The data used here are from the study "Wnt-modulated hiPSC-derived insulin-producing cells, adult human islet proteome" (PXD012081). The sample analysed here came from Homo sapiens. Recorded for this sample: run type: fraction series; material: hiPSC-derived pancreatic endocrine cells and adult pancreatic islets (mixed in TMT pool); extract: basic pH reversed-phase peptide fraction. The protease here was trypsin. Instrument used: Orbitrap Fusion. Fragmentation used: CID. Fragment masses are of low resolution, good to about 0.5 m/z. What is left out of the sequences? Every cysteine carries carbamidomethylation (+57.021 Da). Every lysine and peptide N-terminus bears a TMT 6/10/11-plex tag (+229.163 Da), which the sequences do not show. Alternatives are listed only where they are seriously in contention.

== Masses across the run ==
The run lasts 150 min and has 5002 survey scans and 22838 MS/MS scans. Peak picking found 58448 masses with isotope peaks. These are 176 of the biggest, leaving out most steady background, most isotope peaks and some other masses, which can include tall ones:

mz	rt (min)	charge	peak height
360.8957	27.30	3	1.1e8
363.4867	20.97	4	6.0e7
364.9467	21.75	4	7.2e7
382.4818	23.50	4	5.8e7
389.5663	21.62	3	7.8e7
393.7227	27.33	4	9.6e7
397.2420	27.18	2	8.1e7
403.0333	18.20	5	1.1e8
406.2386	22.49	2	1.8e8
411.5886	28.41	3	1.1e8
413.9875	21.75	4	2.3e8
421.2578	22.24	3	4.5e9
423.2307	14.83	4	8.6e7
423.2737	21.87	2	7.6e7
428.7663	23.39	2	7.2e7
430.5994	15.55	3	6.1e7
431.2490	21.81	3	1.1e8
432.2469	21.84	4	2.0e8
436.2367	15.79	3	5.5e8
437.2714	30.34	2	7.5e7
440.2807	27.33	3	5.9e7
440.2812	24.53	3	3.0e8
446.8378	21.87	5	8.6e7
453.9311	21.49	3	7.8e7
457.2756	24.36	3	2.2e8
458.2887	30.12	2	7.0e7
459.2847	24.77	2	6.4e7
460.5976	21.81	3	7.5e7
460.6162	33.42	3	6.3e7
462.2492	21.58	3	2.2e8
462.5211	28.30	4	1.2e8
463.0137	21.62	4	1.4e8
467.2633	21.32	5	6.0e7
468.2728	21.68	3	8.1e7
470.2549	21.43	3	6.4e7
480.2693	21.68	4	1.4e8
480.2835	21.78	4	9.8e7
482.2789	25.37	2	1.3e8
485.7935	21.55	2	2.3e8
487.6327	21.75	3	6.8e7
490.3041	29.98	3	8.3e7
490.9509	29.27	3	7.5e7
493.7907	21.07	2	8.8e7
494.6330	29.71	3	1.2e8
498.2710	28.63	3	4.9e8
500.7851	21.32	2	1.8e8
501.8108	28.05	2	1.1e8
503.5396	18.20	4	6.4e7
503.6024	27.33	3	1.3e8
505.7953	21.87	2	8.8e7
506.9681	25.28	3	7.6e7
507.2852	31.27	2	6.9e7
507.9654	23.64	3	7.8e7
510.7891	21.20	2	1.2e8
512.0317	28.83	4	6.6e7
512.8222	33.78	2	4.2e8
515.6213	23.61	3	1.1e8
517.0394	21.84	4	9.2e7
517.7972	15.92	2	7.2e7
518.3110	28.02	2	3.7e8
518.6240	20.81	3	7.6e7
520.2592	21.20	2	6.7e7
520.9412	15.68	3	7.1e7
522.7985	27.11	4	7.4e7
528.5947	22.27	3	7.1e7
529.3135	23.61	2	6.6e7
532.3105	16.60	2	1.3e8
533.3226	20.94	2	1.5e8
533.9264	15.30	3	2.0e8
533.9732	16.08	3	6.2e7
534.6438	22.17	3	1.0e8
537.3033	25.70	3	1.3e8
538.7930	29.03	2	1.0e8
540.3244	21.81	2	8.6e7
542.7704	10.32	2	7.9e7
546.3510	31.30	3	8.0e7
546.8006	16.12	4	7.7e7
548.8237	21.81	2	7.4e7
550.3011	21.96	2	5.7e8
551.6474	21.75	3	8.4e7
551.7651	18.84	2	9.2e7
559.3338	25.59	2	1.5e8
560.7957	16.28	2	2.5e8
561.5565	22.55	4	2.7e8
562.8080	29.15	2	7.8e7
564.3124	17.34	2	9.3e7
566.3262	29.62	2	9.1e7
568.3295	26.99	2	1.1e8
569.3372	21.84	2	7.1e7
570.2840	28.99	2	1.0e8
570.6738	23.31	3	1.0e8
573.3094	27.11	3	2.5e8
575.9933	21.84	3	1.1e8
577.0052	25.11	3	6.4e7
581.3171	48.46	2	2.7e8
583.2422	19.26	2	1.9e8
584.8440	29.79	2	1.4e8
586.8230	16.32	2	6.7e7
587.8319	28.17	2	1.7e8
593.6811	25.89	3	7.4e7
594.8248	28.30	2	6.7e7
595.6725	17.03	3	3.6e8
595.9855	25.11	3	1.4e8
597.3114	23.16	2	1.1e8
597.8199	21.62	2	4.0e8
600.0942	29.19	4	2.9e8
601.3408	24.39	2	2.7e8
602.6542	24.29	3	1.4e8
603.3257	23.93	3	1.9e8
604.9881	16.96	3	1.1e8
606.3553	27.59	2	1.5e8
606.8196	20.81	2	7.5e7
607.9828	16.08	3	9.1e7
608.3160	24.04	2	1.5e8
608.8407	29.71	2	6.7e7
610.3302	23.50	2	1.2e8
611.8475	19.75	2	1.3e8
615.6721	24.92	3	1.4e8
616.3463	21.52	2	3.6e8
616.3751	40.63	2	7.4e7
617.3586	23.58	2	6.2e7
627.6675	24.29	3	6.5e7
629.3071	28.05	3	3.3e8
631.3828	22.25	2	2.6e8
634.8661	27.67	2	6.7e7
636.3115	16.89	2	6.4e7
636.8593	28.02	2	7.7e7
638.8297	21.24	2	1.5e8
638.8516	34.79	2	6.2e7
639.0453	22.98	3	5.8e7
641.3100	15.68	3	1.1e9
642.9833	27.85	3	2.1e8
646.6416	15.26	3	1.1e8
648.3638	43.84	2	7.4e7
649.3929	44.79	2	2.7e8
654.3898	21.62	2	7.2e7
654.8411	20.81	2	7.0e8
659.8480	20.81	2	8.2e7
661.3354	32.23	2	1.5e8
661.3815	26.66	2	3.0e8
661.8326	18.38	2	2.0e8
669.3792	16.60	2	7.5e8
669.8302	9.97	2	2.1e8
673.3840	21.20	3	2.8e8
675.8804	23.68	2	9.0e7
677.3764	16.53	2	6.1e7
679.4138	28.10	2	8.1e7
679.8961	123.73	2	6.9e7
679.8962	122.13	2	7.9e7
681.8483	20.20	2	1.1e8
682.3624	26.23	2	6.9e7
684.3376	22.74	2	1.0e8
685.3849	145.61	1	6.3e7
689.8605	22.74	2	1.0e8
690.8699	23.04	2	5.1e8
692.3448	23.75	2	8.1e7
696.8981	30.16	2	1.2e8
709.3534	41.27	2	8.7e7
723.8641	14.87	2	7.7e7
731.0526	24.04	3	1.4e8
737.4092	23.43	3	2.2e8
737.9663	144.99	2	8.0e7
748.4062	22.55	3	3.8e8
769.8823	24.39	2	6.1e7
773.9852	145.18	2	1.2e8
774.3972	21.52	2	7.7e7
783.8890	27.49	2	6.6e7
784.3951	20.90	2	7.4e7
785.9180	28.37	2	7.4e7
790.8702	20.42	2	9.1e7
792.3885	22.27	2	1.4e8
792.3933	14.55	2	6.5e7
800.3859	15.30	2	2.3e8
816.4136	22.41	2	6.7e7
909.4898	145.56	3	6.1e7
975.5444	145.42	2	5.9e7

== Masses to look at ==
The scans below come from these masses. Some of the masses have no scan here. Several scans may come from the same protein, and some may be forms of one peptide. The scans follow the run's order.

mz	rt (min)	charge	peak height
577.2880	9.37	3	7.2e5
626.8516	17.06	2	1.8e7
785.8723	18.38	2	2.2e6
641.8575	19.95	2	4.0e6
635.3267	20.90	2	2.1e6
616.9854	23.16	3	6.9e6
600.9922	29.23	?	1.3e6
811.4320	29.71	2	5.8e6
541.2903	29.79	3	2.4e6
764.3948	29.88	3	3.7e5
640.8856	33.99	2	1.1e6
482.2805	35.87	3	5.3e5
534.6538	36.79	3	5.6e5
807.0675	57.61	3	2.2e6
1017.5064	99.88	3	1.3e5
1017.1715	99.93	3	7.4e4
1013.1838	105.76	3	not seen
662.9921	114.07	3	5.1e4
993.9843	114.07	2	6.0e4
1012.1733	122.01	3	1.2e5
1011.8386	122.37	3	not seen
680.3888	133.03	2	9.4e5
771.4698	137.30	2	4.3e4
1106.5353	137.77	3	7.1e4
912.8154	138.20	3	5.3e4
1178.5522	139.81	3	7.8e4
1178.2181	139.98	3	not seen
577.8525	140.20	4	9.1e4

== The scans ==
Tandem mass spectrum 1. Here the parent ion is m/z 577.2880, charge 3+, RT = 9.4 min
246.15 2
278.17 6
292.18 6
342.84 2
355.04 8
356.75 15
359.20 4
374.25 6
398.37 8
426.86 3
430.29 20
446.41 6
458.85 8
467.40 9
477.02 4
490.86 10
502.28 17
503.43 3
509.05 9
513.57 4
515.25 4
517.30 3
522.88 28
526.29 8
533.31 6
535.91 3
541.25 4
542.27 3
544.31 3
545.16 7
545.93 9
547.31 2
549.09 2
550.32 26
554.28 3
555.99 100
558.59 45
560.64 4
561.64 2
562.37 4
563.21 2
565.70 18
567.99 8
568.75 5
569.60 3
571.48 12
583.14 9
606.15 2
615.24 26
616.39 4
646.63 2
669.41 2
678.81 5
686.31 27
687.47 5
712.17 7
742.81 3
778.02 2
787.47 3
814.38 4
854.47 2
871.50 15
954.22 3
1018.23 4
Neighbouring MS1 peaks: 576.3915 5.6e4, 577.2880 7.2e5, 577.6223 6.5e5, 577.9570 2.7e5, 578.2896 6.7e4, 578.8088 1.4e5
Matches:
1. ESHEM[Oxidation]GQALQQAR, probability 0.99
Peak identities: 558.59 b8(2+), 522.88 b7(2+), 686.31 y6 or y12(2+), 615.24 y5, 430.29 b5(2+), 565.70 y10-17(2+) or y10-18(2+), 502.28 y4, 356.75 b4(2+), 871.50 y8, 571.48 prec-18(3+), 583.14 b3, 458.85 b6(2+), 712.17 b4, 374.25 y3, 678.81 b10(2+), 814.38 y7, 359.20 b1, 616.39 y5 M+1, 742.81 b11(2+), 503.43 y4 M+1, 246.15 y2

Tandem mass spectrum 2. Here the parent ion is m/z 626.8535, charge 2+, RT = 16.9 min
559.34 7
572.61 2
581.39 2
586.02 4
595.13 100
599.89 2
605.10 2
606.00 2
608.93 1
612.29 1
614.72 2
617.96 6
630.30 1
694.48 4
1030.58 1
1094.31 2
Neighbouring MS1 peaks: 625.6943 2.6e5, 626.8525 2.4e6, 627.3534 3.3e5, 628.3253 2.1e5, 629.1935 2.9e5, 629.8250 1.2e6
Matches:
1. TIDNM[Oxidation]GK, probability 0.60
Peak identities: 559.34 b3, 617.96 prec-18(2+), 694.48 y4

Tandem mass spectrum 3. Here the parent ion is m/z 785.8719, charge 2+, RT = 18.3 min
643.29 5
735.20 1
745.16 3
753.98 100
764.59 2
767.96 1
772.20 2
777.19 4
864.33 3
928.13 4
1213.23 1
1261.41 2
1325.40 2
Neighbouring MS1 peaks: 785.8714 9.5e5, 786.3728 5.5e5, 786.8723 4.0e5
Matches:
1. QGLDEM[Oxidation]YNEAR, probability 0.90
Peak identities: 753.98 b5-18, 643.29 b4, 928.13 y7, 1325.40 b9, 772.20 b5

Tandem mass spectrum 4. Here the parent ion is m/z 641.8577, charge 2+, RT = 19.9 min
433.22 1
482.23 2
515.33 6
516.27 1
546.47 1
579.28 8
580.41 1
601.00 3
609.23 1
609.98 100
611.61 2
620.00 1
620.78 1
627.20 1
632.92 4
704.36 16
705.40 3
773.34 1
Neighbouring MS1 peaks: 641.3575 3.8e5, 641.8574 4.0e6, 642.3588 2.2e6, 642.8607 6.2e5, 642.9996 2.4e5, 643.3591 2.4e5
Matches:
1. SM[Oxidation]N[Deamidated]SALGK, probability 0.50
Peak identities: 704.36 y5, 579.28 b3, 632.92 prec-18(2+), 705.40 y5 M+1, 580.41 b3 M+1

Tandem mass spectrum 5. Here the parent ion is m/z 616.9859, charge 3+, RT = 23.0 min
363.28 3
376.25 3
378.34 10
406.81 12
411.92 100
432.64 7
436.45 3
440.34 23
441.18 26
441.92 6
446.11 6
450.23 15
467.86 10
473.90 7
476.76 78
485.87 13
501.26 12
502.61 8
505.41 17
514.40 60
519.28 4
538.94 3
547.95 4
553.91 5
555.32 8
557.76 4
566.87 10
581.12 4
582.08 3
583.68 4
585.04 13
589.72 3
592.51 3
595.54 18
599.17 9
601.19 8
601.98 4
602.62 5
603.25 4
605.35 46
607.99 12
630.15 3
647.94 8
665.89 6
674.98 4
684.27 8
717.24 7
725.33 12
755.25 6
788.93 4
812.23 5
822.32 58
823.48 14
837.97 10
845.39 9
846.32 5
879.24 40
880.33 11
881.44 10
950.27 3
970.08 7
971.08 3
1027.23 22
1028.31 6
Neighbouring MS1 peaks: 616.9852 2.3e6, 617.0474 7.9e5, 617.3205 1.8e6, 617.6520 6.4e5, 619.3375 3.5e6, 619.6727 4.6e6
Matches:
1. GPNGEAGSAGPP[Oxidation]GPP[Oxidation]GLR, probability 0.70
Peak identities: 411.92 y8(2+), 476.76 b9-18(2+), 514.40 b10(2+), 822.32 y8, 879.24 y9, 440.34 y9(2+), 1027.23 b10, 505.41 b10-18(2+), 450.23 b8(2+), 823.48 y8 M+1, 485.87 b9(2+), 406.81 b7(2+), 725.33 y7, 880.33 y9 M+1, 837.97 b17(2+), 555.32 y5 or b4, 684.27 b5, 1028.31 b10 M+1, 755.25 b6, 812.23 b7, 519.28 y11(2+), 950.27 y10

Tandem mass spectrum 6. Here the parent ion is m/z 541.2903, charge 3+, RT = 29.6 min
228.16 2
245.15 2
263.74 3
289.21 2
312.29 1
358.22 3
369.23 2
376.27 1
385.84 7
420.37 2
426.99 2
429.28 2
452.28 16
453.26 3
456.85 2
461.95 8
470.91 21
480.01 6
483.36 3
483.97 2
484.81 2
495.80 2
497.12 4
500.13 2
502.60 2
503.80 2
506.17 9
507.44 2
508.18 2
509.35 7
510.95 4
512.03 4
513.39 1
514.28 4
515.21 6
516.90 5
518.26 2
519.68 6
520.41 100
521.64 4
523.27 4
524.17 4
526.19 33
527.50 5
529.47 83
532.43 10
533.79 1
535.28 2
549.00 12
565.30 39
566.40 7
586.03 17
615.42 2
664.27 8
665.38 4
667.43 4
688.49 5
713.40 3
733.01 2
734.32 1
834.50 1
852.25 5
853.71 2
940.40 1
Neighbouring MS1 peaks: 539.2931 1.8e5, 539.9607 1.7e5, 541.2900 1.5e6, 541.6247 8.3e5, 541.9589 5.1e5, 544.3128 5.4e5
Matches:
1. QPAPM[Oxidation]STVLYNR, probability 0.99
Peak identities: 520.41 b8-18(2+), 529.47 b8(2+), 565.30 y4, 526.19 b3, 470.91 b7-18(2+), 586.03 b9(2+), 452.28 y3, 549.00 y9(2+), 664.27 y5, 566.40 y4 M+1, 852.25 y7, 667.43 b10(2+), 665.38 y5 M+1, 358.22 b1, 453.26 y3 M+1, 508.18 b3-18, 500.13 y8(2+), 429.28 b6(2+)

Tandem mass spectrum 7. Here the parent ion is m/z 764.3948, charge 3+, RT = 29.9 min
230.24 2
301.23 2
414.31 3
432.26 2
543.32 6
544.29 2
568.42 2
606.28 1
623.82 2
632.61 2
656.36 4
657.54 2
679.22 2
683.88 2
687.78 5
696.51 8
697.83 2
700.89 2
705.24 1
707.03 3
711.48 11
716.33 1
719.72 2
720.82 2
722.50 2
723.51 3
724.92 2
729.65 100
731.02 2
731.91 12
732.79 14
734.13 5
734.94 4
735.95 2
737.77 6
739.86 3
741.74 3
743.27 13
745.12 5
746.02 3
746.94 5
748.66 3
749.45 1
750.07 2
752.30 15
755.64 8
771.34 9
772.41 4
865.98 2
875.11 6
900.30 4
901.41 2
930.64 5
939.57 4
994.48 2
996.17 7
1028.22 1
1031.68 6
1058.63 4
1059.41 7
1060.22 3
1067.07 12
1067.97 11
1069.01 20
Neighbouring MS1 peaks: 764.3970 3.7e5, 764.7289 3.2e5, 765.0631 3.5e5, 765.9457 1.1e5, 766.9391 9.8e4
Matches:
1. AIEIDEQQGCKEQER, probability 0.99
Peak identities: 752.30 y10-17(2+) or y10-18(2+), 743.27 a5, 771.34 b5, 696.51 y9(2+), 996.17 y14(2+), 875.11 y12(2+), 543.32 b3, 656.36 b4, 939.57 y13(2+), 772.41 b5 M+1, 994.48 b13(2+), 568.42 y7(2+), 432.26 y3, 657.54 b4 M+1

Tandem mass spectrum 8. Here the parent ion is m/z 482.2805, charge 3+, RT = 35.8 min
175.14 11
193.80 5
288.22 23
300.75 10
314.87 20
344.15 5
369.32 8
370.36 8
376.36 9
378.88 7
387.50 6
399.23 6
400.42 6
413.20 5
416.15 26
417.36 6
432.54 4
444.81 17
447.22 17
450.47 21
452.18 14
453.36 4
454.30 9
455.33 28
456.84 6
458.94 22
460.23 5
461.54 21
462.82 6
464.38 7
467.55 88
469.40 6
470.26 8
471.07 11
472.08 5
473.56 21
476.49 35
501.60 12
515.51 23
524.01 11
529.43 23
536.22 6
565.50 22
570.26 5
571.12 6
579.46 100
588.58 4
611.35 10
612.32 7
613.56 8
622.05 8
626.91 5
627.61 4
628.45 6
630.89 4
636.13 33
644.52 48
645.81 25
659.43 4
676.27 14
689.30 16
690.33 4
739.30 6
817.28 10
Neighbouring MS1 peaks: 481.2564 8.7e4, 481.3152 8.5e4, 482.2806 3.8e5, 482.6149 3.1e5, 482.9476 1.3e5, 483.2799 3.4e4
Matches:
1. RLEQCLQLR, probability 0.99
Peak identities: 579.46 b7(2+), 476.49 prec-18(3+), 636.13 b8(2+), 416.15 y3, 288.22 y2, 515.51 b6(2+), 529.43 y4, 458.94 b5(2+), 314.87 b3(2+), 689.30 y5, 175.14 y1, 611.35 b3-17, 817.28 y6, 378.88 b4(2+), 628.45 b3, 399.23 y3-17, 193.80 b1(2+), 690.33 y5 M+1

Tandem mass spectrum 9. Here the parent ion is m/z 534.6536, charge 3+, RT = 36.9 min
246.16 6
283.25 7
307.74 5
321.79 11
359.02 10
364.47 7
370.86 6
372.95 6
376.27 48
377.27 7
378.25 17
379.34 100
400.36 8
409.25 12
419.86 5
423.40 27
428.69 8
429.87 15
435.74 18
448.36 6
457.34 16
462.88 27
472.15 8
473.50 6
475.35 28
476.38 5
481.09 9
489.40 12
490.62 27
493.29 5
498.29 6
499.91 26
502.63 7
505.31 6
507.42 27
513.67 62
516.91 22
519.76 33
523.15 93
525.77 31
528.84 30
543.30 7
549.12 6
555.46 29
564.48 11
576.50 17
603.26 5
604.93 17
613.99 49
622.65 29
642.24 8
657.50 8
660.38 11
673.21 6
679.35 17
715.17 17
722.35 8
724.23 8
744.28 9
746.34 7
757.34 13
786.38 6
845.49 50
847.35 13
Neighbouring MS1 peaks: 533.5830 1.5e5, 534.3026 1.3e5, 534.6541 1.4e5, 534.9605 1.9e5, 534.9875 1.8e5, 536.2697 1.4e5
Matches:
1. M[Oxidation]QHITGLTVK, probability 0.99
Peak identities: 513.67 b7(2+), 376.27 y1, 528.84 prec-18(3+), 555.46 b8-18(2+), 475.35 y2, 576.50 y3, 378.25 b4(2+), 457.34 b6(2+) or y2-18, 564.48 b8(2+), 321.79 b3(2+), 481.09 y7(2+), 642.24 b3, 428.69 b5(2+), 505.31 b2, 476.38 y2 M+1

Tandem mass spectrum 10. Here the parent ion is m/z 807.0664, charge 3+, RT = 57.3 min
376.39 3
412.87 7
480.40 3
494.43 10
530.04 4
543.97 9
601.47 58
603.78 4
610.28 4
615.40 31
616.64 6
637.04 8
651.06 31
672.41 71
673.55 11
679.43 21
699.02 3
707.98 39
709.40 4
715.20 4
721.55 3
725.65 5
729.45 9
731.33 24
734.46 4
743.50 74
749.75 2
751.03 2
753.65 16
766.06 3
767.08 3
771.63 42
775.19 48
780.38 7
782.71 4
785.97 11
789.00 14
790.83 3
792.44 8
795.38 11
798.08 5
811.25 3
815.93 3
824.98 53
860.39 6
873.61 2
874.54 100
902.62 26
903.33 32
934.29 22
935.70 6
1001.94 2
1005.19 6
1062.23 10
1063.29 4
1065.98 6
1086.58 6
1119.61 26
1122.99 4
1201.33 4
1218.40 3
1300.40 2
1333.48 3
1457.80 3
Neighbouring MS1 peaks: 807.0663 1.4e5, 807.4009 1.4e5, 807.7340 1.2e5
Matches:
1. NEHVDYVDVGGAYVGPTQNR, probability 0.99
Peak identities: 874.54 b14(2+), 743.50 b12(2+), 672.41 y6, 601.47 b8(2+), 824.98 b13(2+), 771.63 y7, 707.98 b11(2+), 903.33 b15(2+), 615.40 y5, 651.06 b9(2+), 1119.61 y11, 934.29 y8, 679.43 b10(2+), 673.55 y6 M+1, 494.43 b6(2+), 543.97 b7(2+), 412.87 b5(2+), 1065.98 b18(2+), 1086.58 b7, 610.28 b3, 709.40 b4

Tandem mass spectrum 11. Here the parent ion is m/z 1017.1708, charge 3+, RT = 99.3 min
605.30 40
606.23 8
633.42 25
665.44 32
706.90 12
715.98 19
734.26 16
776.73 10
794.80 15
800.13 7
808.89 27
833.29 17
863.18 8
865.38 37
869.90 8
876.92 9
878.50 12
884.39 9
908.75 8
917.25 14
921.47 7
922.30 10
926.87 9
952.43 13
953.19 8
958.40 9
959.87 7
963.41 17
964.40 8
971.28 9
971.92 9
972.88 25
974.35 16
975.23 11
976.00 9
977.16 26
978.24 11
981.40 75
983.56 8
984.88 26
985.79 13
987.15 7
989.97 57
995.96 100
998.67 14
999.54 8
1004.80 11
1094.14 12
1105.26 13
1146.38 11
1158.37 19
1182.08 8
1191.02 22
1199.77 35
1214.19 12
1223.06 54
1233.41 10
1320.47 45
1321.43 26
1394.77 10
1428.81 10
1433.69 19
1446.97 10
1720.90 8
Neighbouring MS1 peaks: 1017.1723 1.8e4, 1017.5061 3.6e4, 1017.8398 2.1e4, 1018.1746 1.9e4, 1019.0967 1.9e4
Matches:
1. KYEM[Oxidation]TSDTWLSQQNEEPVFSR, probability 0.99
Peak identities: 1223.06 b16(2+), 1320.47 y11, 605.30 y5, 865.38 b10(2+), 665.44 b7(2+), 808.89 b9(2+), 1321.43 y11 M+1, 977.16 y8, 972.88 b12(2+), 1433.69 y12, 1158.37 b15(2+), 715.98 b8(2+), 734.26 y6, 1105.26 y9, 1094.14 b14(2+), 978.24 y8 M+1, 1233.41 y10, 1394.77 b19(2+), 1720.90 y14, 863.18 y7, 908.75 b11(2+), 606.23 y5 M+1

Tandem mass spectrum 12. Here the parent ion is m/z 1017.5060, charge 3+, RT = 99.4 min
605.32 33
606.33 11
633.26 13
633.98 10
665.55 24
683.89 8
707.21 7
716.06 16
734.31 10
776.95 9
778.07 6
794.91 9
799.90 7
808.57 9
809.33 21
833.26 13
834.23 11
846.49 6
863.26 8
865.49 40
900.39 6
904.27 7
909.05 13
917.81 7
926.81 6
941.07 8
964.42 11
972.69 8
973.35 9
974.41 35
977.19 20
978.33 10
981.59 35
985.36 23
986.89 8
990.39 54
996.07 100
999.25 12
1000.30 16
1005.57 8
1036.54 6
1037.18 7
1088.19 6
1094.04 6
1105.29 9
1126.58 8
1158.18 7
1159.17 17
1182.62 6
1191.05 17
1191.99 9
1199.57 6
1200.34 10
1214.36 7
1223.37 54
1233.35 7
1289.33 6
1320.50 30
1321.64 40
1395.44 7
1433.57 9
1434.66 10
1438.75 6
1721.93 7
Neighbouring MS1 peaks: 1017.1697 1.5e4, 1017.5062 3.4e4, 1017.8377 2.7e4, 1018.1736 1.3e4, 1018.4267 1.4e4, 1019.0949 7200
Matches:
1. KYEM[Oxidation]TSDTWLSQQNEEPVFSR via the M+1 peak, probability 0.95
Peak identities: 1223.37 b16(2+), 1321.64 b18(2+), 865.49 b10(2+), 605.32 y5, 1320.50 y11, 665.55 b7(2+), 809.33 b9(2+), 977.19 y8, 716.06 b8(2+), 909.05 b11(2+), 964.42 b12-17(2+) or b12-18(2+), 606.33 y5 M+1, 734.31 y6, 1434.66 y12 M+1, 978.33 y8 M+1, 1433.57 y12, 1105.29 y9, 973.35 b12(2+), 863.26 y7, 1233.35 y10, 1037.18 b13(2+), 1094.04 b14(2+)

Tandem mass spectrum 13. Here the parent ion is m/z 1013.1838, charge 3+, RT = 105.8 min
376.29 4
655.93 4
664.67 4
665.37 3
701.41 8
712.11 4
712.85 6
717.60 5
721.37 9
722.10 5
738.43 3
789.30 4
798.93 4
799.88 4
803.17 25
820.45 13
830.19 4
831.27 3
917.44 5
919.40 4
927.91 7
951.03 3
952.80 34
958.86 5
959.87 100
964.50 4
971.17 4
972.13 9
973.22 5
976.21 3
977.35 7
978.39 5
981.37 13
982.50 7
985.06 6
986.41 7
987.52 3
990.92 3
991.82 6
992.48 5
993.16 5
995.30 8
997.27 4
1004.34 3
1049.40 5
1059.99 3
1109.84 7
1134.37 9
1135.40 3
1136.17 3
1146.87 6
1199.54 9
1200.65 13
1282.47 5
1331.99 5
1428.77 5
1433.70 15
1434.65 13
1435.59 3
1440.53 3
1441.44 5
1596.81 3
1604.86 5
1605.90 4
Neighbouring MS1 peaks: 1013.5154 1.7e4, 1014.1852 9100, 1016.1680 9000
Matches:
1. ERADEPQWSLYPSDSQVSEEVK, probability 0.90
Peak identities: 952.80 b14(2+), 803.17 b11(2+), 1433.70 y11, 1434.65 y11 M+1, 820.45 y5, 721.37 b10(2+), 1134.37 y8, 701.41 b4, 1109.84 b17(2+), 1604.86 b11, 717.60 y11(2+), 1605.90 b11 M+1, 919.40 y6, 376.29 y1, 798.93 y12(2+), 1135.40 y8 M+1, 1059.99 b16(2+), 1596.81 y12

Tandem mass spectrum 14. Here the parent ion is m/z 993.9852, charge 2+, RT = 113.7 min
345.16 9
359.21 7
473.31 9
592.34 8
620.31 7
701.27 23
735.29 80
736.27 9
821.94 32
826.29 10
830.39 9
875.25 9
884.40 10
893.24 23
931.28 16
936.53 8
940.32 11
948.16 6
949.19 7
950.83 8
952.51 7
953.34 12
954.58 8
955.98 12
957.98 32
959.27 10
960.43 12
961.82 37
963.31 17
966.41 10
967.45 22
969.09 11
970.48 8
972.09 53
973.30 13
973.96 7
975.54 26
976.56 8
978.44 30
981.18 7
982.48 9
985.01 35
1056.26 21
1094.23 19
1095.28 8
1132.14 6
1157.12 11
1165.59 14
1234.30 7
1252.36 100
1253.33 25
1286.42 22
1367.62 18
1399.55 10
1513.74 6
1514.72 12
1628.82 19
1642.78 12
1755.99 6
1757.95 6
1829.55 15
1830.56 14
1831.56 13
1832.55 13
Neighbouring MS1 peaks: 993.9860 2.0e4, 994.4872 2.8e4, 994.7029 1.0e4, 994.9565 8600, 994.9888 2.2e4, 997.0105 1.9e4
Matches:
1. ENFDSAYTELNEIGR, probability 0.99
Peak identities: 1252.36 y11, 735.29 b4, 985.01 prec-18(2+), 821.94 b5, 1253.33 y11 M+1, 893.24 b6, 701.27 y6, 1286.42 b9, 1056.26 b7, 1628.82 y14, 1094.23 y9, 1367.62 y12, 931.28 y8, 1165.59 y10, 1642.78 b12, 1514.72 y13, 1399.55 b10, 830.39 y7, 473.31 b2, 875.25 b6-18, 736.27 b4 M+1, 345.16 y3, 592.34 a3, 1095.28 y9 M+1, 1234.30 y11-18, 359.21 b1, 620.31 b3, 1513.74 b11

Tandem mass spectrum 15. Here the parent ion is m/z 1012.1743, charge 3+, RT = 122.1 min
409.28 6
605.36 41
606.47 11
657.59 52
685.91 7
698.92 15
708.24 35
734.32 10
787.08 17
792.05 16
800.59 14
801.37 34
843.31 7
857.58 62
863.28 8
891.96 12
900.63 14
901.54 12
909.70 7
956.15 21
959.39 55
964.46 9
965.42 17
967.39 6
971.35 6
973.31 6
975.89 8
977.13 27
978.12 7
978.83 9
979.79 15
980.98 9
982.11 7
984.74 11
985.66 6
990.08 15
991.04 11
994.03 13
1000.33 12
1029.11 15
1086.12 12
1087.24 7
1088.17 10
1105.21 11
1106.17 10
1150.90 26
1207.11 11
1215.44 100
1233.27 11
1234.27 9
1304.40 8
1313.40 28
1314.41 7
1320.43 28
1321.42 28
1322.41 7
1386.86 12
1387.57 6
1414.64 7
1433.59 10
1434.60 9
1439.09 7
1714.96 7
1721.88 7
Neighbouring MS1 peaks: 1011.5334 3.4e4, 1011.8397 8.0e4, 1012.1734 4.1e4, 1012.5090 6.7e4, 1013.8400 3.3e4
Matches:
1. KYEMTSDTWLSQQNEEPVFSR via the M+1 peak, probability 0.98
Peak identities: 1215.44 b16(2+), 857.58 b10(2+), 657.59 b7(2+), 605.36 y5, 708.24 b8(2+) or y12-18(2+), 1313.40 b7, 1321.42 y11 M+1, 1320.43 y11, 977.13 y8, 1150.90 b15(2+), 956.15 b12-18(2+) or b12-17(2+), 965.42 b12(2+), 1029.11 b13(2+), 900.63 b11(2+), 800.59 b9(2+), 1086.12 b14(2+), 1386.86 b19(2+), 891.96 b11-18(2+), 1105.21 y9, 1233.27 y10, 606.47 y5 M+1, 734.32 y6, 1433.59 y12, 1434.60 y12 M+1, 1234.27 y10 M+1, 863.28 y7, 978.12 y8 M+1, 1414.64 b8, 1314.41 b7 M+1, 409.28 y3

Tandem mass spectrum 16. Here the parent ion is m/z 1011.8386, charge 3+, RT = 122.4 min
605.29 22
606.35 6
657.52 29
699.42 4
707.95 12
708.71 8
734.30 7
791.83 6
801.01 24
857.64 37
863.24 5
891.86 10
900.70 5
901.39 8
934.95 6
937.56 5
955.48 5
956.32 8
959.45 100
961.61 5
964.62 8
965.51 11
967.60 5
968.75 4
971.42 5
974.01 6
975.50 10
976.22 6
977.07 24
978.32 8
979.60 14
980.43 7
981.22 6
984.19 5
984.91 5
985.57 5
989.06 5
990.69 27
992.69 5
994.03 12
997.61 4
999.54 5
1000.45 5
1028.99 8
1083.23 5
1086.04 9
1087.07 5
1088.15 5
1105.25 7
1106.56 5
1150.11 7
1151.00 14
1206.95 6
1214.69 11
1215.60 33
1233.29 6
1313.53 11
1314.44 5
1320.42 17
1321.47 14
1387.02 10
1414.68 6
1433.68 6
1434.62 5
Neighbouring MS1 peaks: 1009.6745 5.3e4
Against scan 11, this peptide measures about 16.00 Da lighter. The peaks in common include scan 11's y5, y6, y7, y9, y10, y11 and y12. Moved by the same mass, divided by the ion's charge: scan 11's b7(2+) to 657.52, b8(2+) to 707.95, b9(2+) to 801.01, b10(2+) to 857.64, b14(2+) to 1086.04.
Matches:
1. KYEMTSDTWLSQQNEEPVFSR, probability 0.99
Peak identities: 959.45 y8-18, 857.64 b10(2+), 657.52 b7(2+), 801.01 b9(2+), 605.29 y5, 1320.42 y11, 1321.47 y11 M+1, 1151.00 b15(2+), 707.95 b8(2+), 1313.53 b7, 1387.02 b19(2+), 891.86 b11-18(2+), 1086.04 b14(2+), 956.32 b12-17(2+) or b12-18(2+), 1028.99 b13(2+), 1105.25 y9, 734.30 y6, 1233.29 y10, 1433.68 y12, 1414.68 b8, 606.35 y5 M+1, 863.24 y7, 1434.62 y12 M+1, 1314.44 b7 M+1

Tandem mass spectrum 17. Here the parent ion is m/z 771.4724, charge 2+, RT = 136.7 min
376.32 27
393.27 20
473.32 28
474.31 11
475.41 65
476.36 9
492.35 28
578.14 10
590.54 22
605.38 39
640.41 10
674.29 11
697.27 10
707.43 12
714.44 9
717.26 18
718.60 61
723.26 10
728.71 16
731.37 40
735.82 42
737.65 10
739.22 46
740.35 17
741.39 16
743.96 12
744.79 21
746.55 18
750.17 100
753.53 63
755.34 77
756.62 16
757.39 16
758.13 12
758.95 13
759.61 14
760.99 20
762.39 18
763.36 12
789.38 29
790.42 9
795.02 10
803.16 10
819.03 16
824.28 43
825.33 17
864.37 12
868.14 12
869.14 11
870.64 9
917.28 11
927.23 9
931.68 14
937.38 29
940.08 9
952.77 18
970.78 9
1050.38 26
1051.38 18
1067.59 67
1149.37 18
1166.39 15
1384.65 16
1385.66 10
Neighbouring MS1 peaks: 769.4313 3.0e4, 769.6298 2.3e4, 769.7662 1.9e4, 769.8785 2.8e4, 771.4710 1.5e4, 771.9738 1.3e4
Matches:
1. YVLLAYDVK, probability 0.99
Peak identities: 1067.59 b7, 475.41 y2, 753.53 y4, 718.60 b4, 824.28 y5, 605.38 b3, 789.38 b5, 492.35 b2, 376.32 y1, 590.54 y3, 393.27 b1, 952.77 b6, 762.39 prec-18(2+), 825.33 y5 M+1, 790.42 b5 M+1, 476.36 y2 M+1

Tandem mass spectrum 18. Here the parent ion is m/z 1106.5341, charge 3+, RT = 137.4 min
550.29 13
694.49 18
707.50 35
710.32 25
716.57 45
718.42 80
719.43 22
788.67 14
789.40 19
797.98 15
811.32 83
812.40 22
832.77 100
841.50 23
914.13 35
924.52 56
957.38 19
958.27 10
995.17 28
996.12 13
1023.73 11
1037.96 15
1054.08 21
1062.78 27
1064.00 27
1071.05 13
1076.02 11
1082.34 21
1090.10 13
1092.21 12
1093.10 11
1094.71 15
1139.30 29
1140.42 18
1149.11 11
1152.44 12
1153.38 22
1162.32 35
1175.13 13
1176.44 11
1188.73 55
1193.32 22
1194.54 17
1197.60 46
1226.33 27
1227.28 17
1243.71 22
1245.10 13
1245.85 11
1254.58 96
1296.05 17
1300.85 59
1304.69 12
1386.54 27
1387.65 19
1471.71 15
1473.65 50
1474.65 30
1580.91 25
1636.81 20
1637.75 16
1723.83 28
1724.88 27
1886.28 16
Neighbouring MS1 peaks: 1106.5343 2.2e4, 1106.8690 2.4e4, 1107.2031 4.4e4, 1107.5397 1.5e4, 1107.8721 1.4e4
Matches:
1. FLLDNPYTHTYSYSCSGSAITCSSK, probability 0.99
Peak identities: 1254.58 b20(2+), 811.32 y5, 718.42 b4, 1300.85 y21(2+), 924.52 y6, 1188.73 b19-18(2+), 1473.65 y12, 1197.60 b19(2+), 716.57 b10(2+), 1162.32 b18(2+), 914.13 b13-18(2+), 1474.65 y12 M+1, 1139.30 y9, 1723.83 y14, 1062.78 y17(2+), 1386.54 y11, 1226.33 y10, 1724.88 y14 M+1, 710.32 y4, 841.50 b12(2+), 1243.71 y20(2+), 719.43 b4 M+1, 812.40 y5 M+1, 1082.34 y8, 1054.08 y17-18(2+), 1636.81 y13, 1387.65 y11 M+1, 957.38 b14-18(2+), 1140.42 y9 M+1, 1227.28 y10 M+1, 1637.75 y13 M+1, 797.98 b11(2+), 550.29 y3, 1245.10 b20-18(2+), 1090.10 b16(2+), 1304.69 b21(2+)

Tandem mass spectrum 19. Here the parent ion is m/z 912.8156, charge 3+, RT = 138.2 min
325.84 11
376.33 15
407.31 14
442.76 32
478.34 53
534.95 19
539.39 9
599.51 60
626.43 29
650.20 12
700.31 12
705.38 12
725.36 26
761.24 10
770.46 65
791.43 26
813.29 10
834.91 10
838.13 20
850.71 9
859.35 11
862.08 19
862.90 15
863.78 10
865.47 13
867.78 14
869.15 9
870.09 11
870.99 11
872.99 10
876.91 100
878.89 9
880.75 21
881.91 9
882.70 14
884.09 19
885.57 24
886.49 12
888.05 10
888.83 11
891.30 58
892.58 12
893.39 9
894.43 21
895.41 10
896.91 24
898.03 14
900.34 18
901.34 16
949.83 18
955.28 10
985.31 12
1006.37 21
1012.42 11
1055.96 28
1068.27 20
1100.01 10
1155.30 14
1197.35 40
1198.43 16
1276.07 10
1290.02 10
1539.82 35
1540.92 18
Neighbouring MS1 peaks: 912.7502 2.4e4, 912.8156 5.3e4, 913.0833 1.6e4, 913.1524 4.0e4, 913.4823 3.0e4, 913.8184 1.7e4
Matches:
1. SVPHYAAIEPDGN[Deamidated]GLM[Oxidation]IVSYK, probability 0.95
Peak identities: 876.91 b15(2+), 770.46 y12(2+), 599.51 b9(2+), 891.30 y14(2+), 478.34 b7(2+), 1197.35 b9, 1539.82 y12, 442.76 b6(2+), 1055.96 b18(2+), 791.43 b13(2+), 725.36 y4, 1006.37 b17(2+), 1068.27 b8, 838.13 y5, 884.09 b6, 949.83 b16(2+), 1540.92 y12 M+1, 1198.43 b9 M+1, 1155.30 y8, 407.31 b5(2+), 985.31 y6, 650.20 b4, 705.38 b11(2+), 955.28 b7, 813.29 b5, 834.91 y13(2+)

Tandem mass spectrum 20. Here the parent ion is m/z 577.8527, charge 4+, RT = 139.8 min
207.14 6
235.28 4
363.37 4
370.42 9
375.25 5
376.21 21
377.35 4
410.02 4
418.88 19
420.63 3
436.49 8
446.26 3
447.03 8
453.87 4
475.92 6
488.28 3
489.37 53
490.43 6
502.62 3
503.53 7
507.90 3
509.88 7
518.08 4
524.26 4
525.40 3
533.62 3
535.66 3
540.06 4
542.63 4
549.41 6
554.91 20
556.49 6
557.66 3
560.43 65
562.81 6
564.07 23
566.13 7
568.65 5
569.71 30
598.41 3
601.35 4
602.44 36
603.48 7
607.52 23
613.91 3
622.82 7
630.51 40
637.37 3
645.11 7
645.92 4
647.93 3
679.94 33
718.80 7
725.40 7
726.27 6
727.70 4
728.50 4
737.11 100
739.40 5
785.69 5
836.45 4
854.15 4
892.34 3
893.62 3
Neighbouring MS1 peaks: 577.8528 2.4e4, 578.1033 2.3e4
Matches:
1. RVLSGEFQIVNPHLLK, probability 0.99
Peak identities: 737.11 b11(2+), 489.37 y2, 630.51 b9(2+), 602.44 y3, 679.94 b10(2+), 569.71 b13(3+), 607.52 b14(3+), 376.21 y1, 418.88 y5(2+), 370.42 y4(2+), 436.49 b6(2+), 603.48 y3 M+1, 490.43 y2 M+1, 739.40 y4, 836.45 y5, 377.35 y1 M+1, 598.41 b3

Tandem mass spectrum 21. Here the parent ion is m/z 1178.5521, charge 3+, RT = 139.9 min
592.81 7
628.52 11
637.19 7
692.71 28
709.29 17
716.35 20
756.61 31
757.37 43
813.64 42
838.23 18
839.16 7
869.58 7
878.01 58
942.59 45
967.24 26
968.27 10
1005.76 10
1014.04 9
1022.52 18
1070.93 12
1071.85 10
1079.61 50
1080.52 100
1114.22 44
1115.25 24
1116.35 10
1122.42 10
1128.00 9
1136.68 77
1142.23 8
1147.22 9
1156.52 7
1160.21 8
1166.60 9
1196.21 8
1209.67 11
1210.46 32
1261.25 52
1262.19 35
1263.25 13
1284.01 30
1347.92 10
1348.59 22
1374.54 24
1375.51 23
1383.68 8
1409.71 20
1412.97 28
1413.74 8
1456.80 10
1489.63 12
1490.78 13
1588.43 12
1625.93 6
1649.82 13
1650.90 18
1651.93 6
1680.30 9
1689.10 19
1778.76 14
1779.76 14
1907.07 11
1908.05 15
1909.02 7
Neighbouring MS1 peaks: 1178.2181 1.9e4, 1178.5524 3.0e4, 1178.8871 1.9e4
Matches:
1. EKPPCNAQELEECDIFFEESSSLCR via the M+1 peak, probability 0.30
2. EKPPCNAQ[Deamidated]ELEECDIFFEESSSLCR, probability 0.30
3. EKPPCN[Deamidated]AQELEECDIFFEESSSLCR, probability 0.15
Peak identities (top candidate): 1136.68 b15(2+), 878.01 b11(2+), 1261.25 y10, 1079.61 b14(2+), 942.59 b12(2+), 1114.22 y9, 757.37 b9(2+), 813.64 b10(2+), 1262.19 y10 M+1, 1210.46 b16(2+), 1284.01 b17(2+), 1412.97 b19(2+), 692.71 b8(2+), 967.24 y8, 1115.25 y9 M+1, 1374.54 y11, 1375.51 y11 M+1, 1348.59 b18(2+), 716.35 b2, 838.23 y7, 1022.52 b13(2+), 709.29 y6, 1779.76 y14 M+1, 1778.76 y14, 1490.78 b21-18(2+), 1489.63 y12, 1070.93 b14-18(2+), 628.52 b7(2+), 968.27 y8 M+1, 1166.60 b6-18 or y19-17(2+), 1128.00 b15-17(2+) or b15-18(2+), 1383.68 b8, 1156.52 a6, 839.16 y7 M+1, 592.81 b6(2+), 1625.93 b10

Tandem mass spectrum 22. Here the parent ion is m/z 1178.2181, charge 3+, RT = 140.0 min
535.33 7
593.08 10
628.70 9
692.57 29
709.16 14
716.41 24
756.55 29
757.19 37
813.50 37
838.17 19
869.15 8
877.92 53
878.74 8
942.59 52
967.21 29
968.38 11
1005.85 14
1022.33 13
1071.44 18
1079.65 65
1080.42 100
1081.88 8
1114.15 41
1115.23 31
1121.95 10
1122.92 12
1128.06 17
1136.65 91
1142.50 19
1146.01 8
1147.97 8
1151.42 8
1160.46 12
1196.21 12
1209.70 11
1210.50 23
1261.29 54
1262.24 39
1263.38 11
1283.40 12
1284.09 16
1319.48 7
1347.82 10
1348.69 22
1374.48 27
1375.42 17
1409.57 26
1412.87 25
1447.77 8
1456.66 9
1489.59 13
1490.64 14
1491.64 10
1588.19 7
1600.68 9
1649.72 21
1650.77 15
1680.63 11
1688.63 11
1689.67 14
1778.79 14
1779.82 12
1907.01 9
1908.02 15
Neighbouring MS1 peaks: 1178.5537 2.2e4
Matches:
1. EKPPCNAQELEECDIFFEESSSLCR, probability 0.99
Peak identities: 1080.42 b14(2+), 1136.65 b15(2+), 1261.29 y10, 877.92 b11(2+), 942.59 b12(2+), 1114.15 y9, 1262.24 y10 M+1, 757.19 b9(2+), 813.50 b3 or b10(2+), 1115.23 y9 M+1, 692.57 b8(2+), 967.21 y8, 1374.48 y11, 1409.57 y23(2+), 1412.87 b19(2+), 716.41 b2, 1210.50 b16(2+), 1649.72 y13, 838.17 y7, 1375.42 y11 M+1, 1284.09 b17(2+), 1650.77 y13 M+1, 1778.79 y14, 1490.64 b21-18(2+), 709.16 y6, 1022.33 b13(2+), 1489.59 y12, 1779.82 y14 M+1, 968.38 y8 M+1, 1347.82 b18(2+), 1456.66 b20(2+), 535.33 y4, 1588.19 y24(2+)

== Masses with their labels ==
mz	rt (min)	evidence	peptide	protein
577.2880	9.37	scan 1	ESHEM[Oxidation]GQALQQAR	SPAG5
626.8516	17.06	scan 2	TIDNM[Oxidation]GK (uncertain)	MAOA, if the peptide is right
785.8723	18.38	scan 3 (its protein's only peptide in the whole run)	QGLDEM[Oxidation]YNEAR	RUFY2 (rests on one peptide)
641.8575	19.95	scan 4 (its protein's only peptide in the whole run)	SM[Oxidation]N[Deamidated]SALGK (only a guess)	AIMP2, if the peptide is right (rests on one peptide)
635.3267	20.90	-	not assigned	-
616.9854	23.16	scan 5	GPNGEAGSAGPP[Oxidation]GPP[Oxidation]GLR (uncertain)	COL1A2, if the peptide is right
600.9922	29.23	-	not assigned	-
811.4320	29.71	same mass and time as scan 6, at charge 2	QPAPM[Oxidation]STVLYNR	NUDCD1
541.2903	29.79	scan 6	QPAPM[Oxidation]STVLYNR	NUDCD1
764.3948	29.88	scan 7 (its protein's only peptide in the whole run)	AIEIDEQQGCKEQER	FGFR1OP2 (rests on one peptide)
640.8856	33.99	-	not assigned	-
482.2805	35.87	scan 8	RLEQCLQLR	KALRN
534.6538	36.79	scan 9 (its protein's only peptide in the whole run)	M[Oxidation]QHITGLTVK	P4HA2 (rests on one peptide)
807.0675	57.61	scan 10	NEHVDYVDVGGAYVGPTQNR	MAOA
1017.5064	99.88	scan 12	KYEM[Oxidation]TSDTWLSQQNEEPVFSR via the M+1 peak	DPP10
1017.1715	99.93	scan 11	KYEM[Oxidation]TSDTWLSQQNEEPVFSR	DPP10
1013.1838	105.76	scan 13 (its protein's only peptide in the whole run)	ERADEPQWSLYPSDSQVSEEVK	CHGB (rests on one peptide)
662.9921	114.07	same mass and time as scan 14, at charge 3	ENFDSAYTELNEIGR	KALRN
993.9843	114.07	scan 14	ENFDSAYTELNEIGR	KALRN
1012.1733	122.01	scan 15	KYEMTSDTWLSQQNEEPVFSR via the M+1 peak	DPP10
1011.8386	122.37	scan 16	KYEMTSDTWLSQQNEEPVFSR	DPP10
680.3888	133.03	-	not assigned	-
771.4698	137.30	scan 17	YVLLAYDVK	DPP10
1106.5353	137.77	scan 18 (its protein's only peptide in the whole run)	FLLDNPYTHTYSYSCSGSAITCSSK	PLA2G1B (rests on one peptide)
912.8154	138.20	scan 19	SVPHYAAIEPDGN[Deamidated]GLM[Oxidation]IVSYK	NUDCD1
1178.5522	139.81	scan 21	EKPPCNAQELEECDIFFEESSSLCR via the M+1 peak (only a guess)	NUDCD1, if the peptide is right
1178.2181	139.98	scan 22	EKPPCNAQELEECDIFFEESSSLCR	NUDCD1
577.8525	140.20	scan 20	RVLSGEFQIVNPHLLK	RRM1

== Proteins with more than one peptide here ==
- Scans 6, 19 and 22: 3 peptides of NudC domain-containing protein 1 (NUDCD1, Q96RS6). These scans cover residues 230-250, 398-422 and 522-533 of its 583 residues. Scan 21 may belong here too.
- Scans 8 and 14: 2 peptides of Kalirin (KALRN, O60229). These scans cover residues 885-893 and 2678-2692 of its 2986 residues.
- Scans 11, 12, 15, 16 and 17: 2 peptides of Inactive dipeptidyl peptidase 10 (DPP10, Q8N608). These scans cover residues 138-146 and 359-379 of its 796 residues.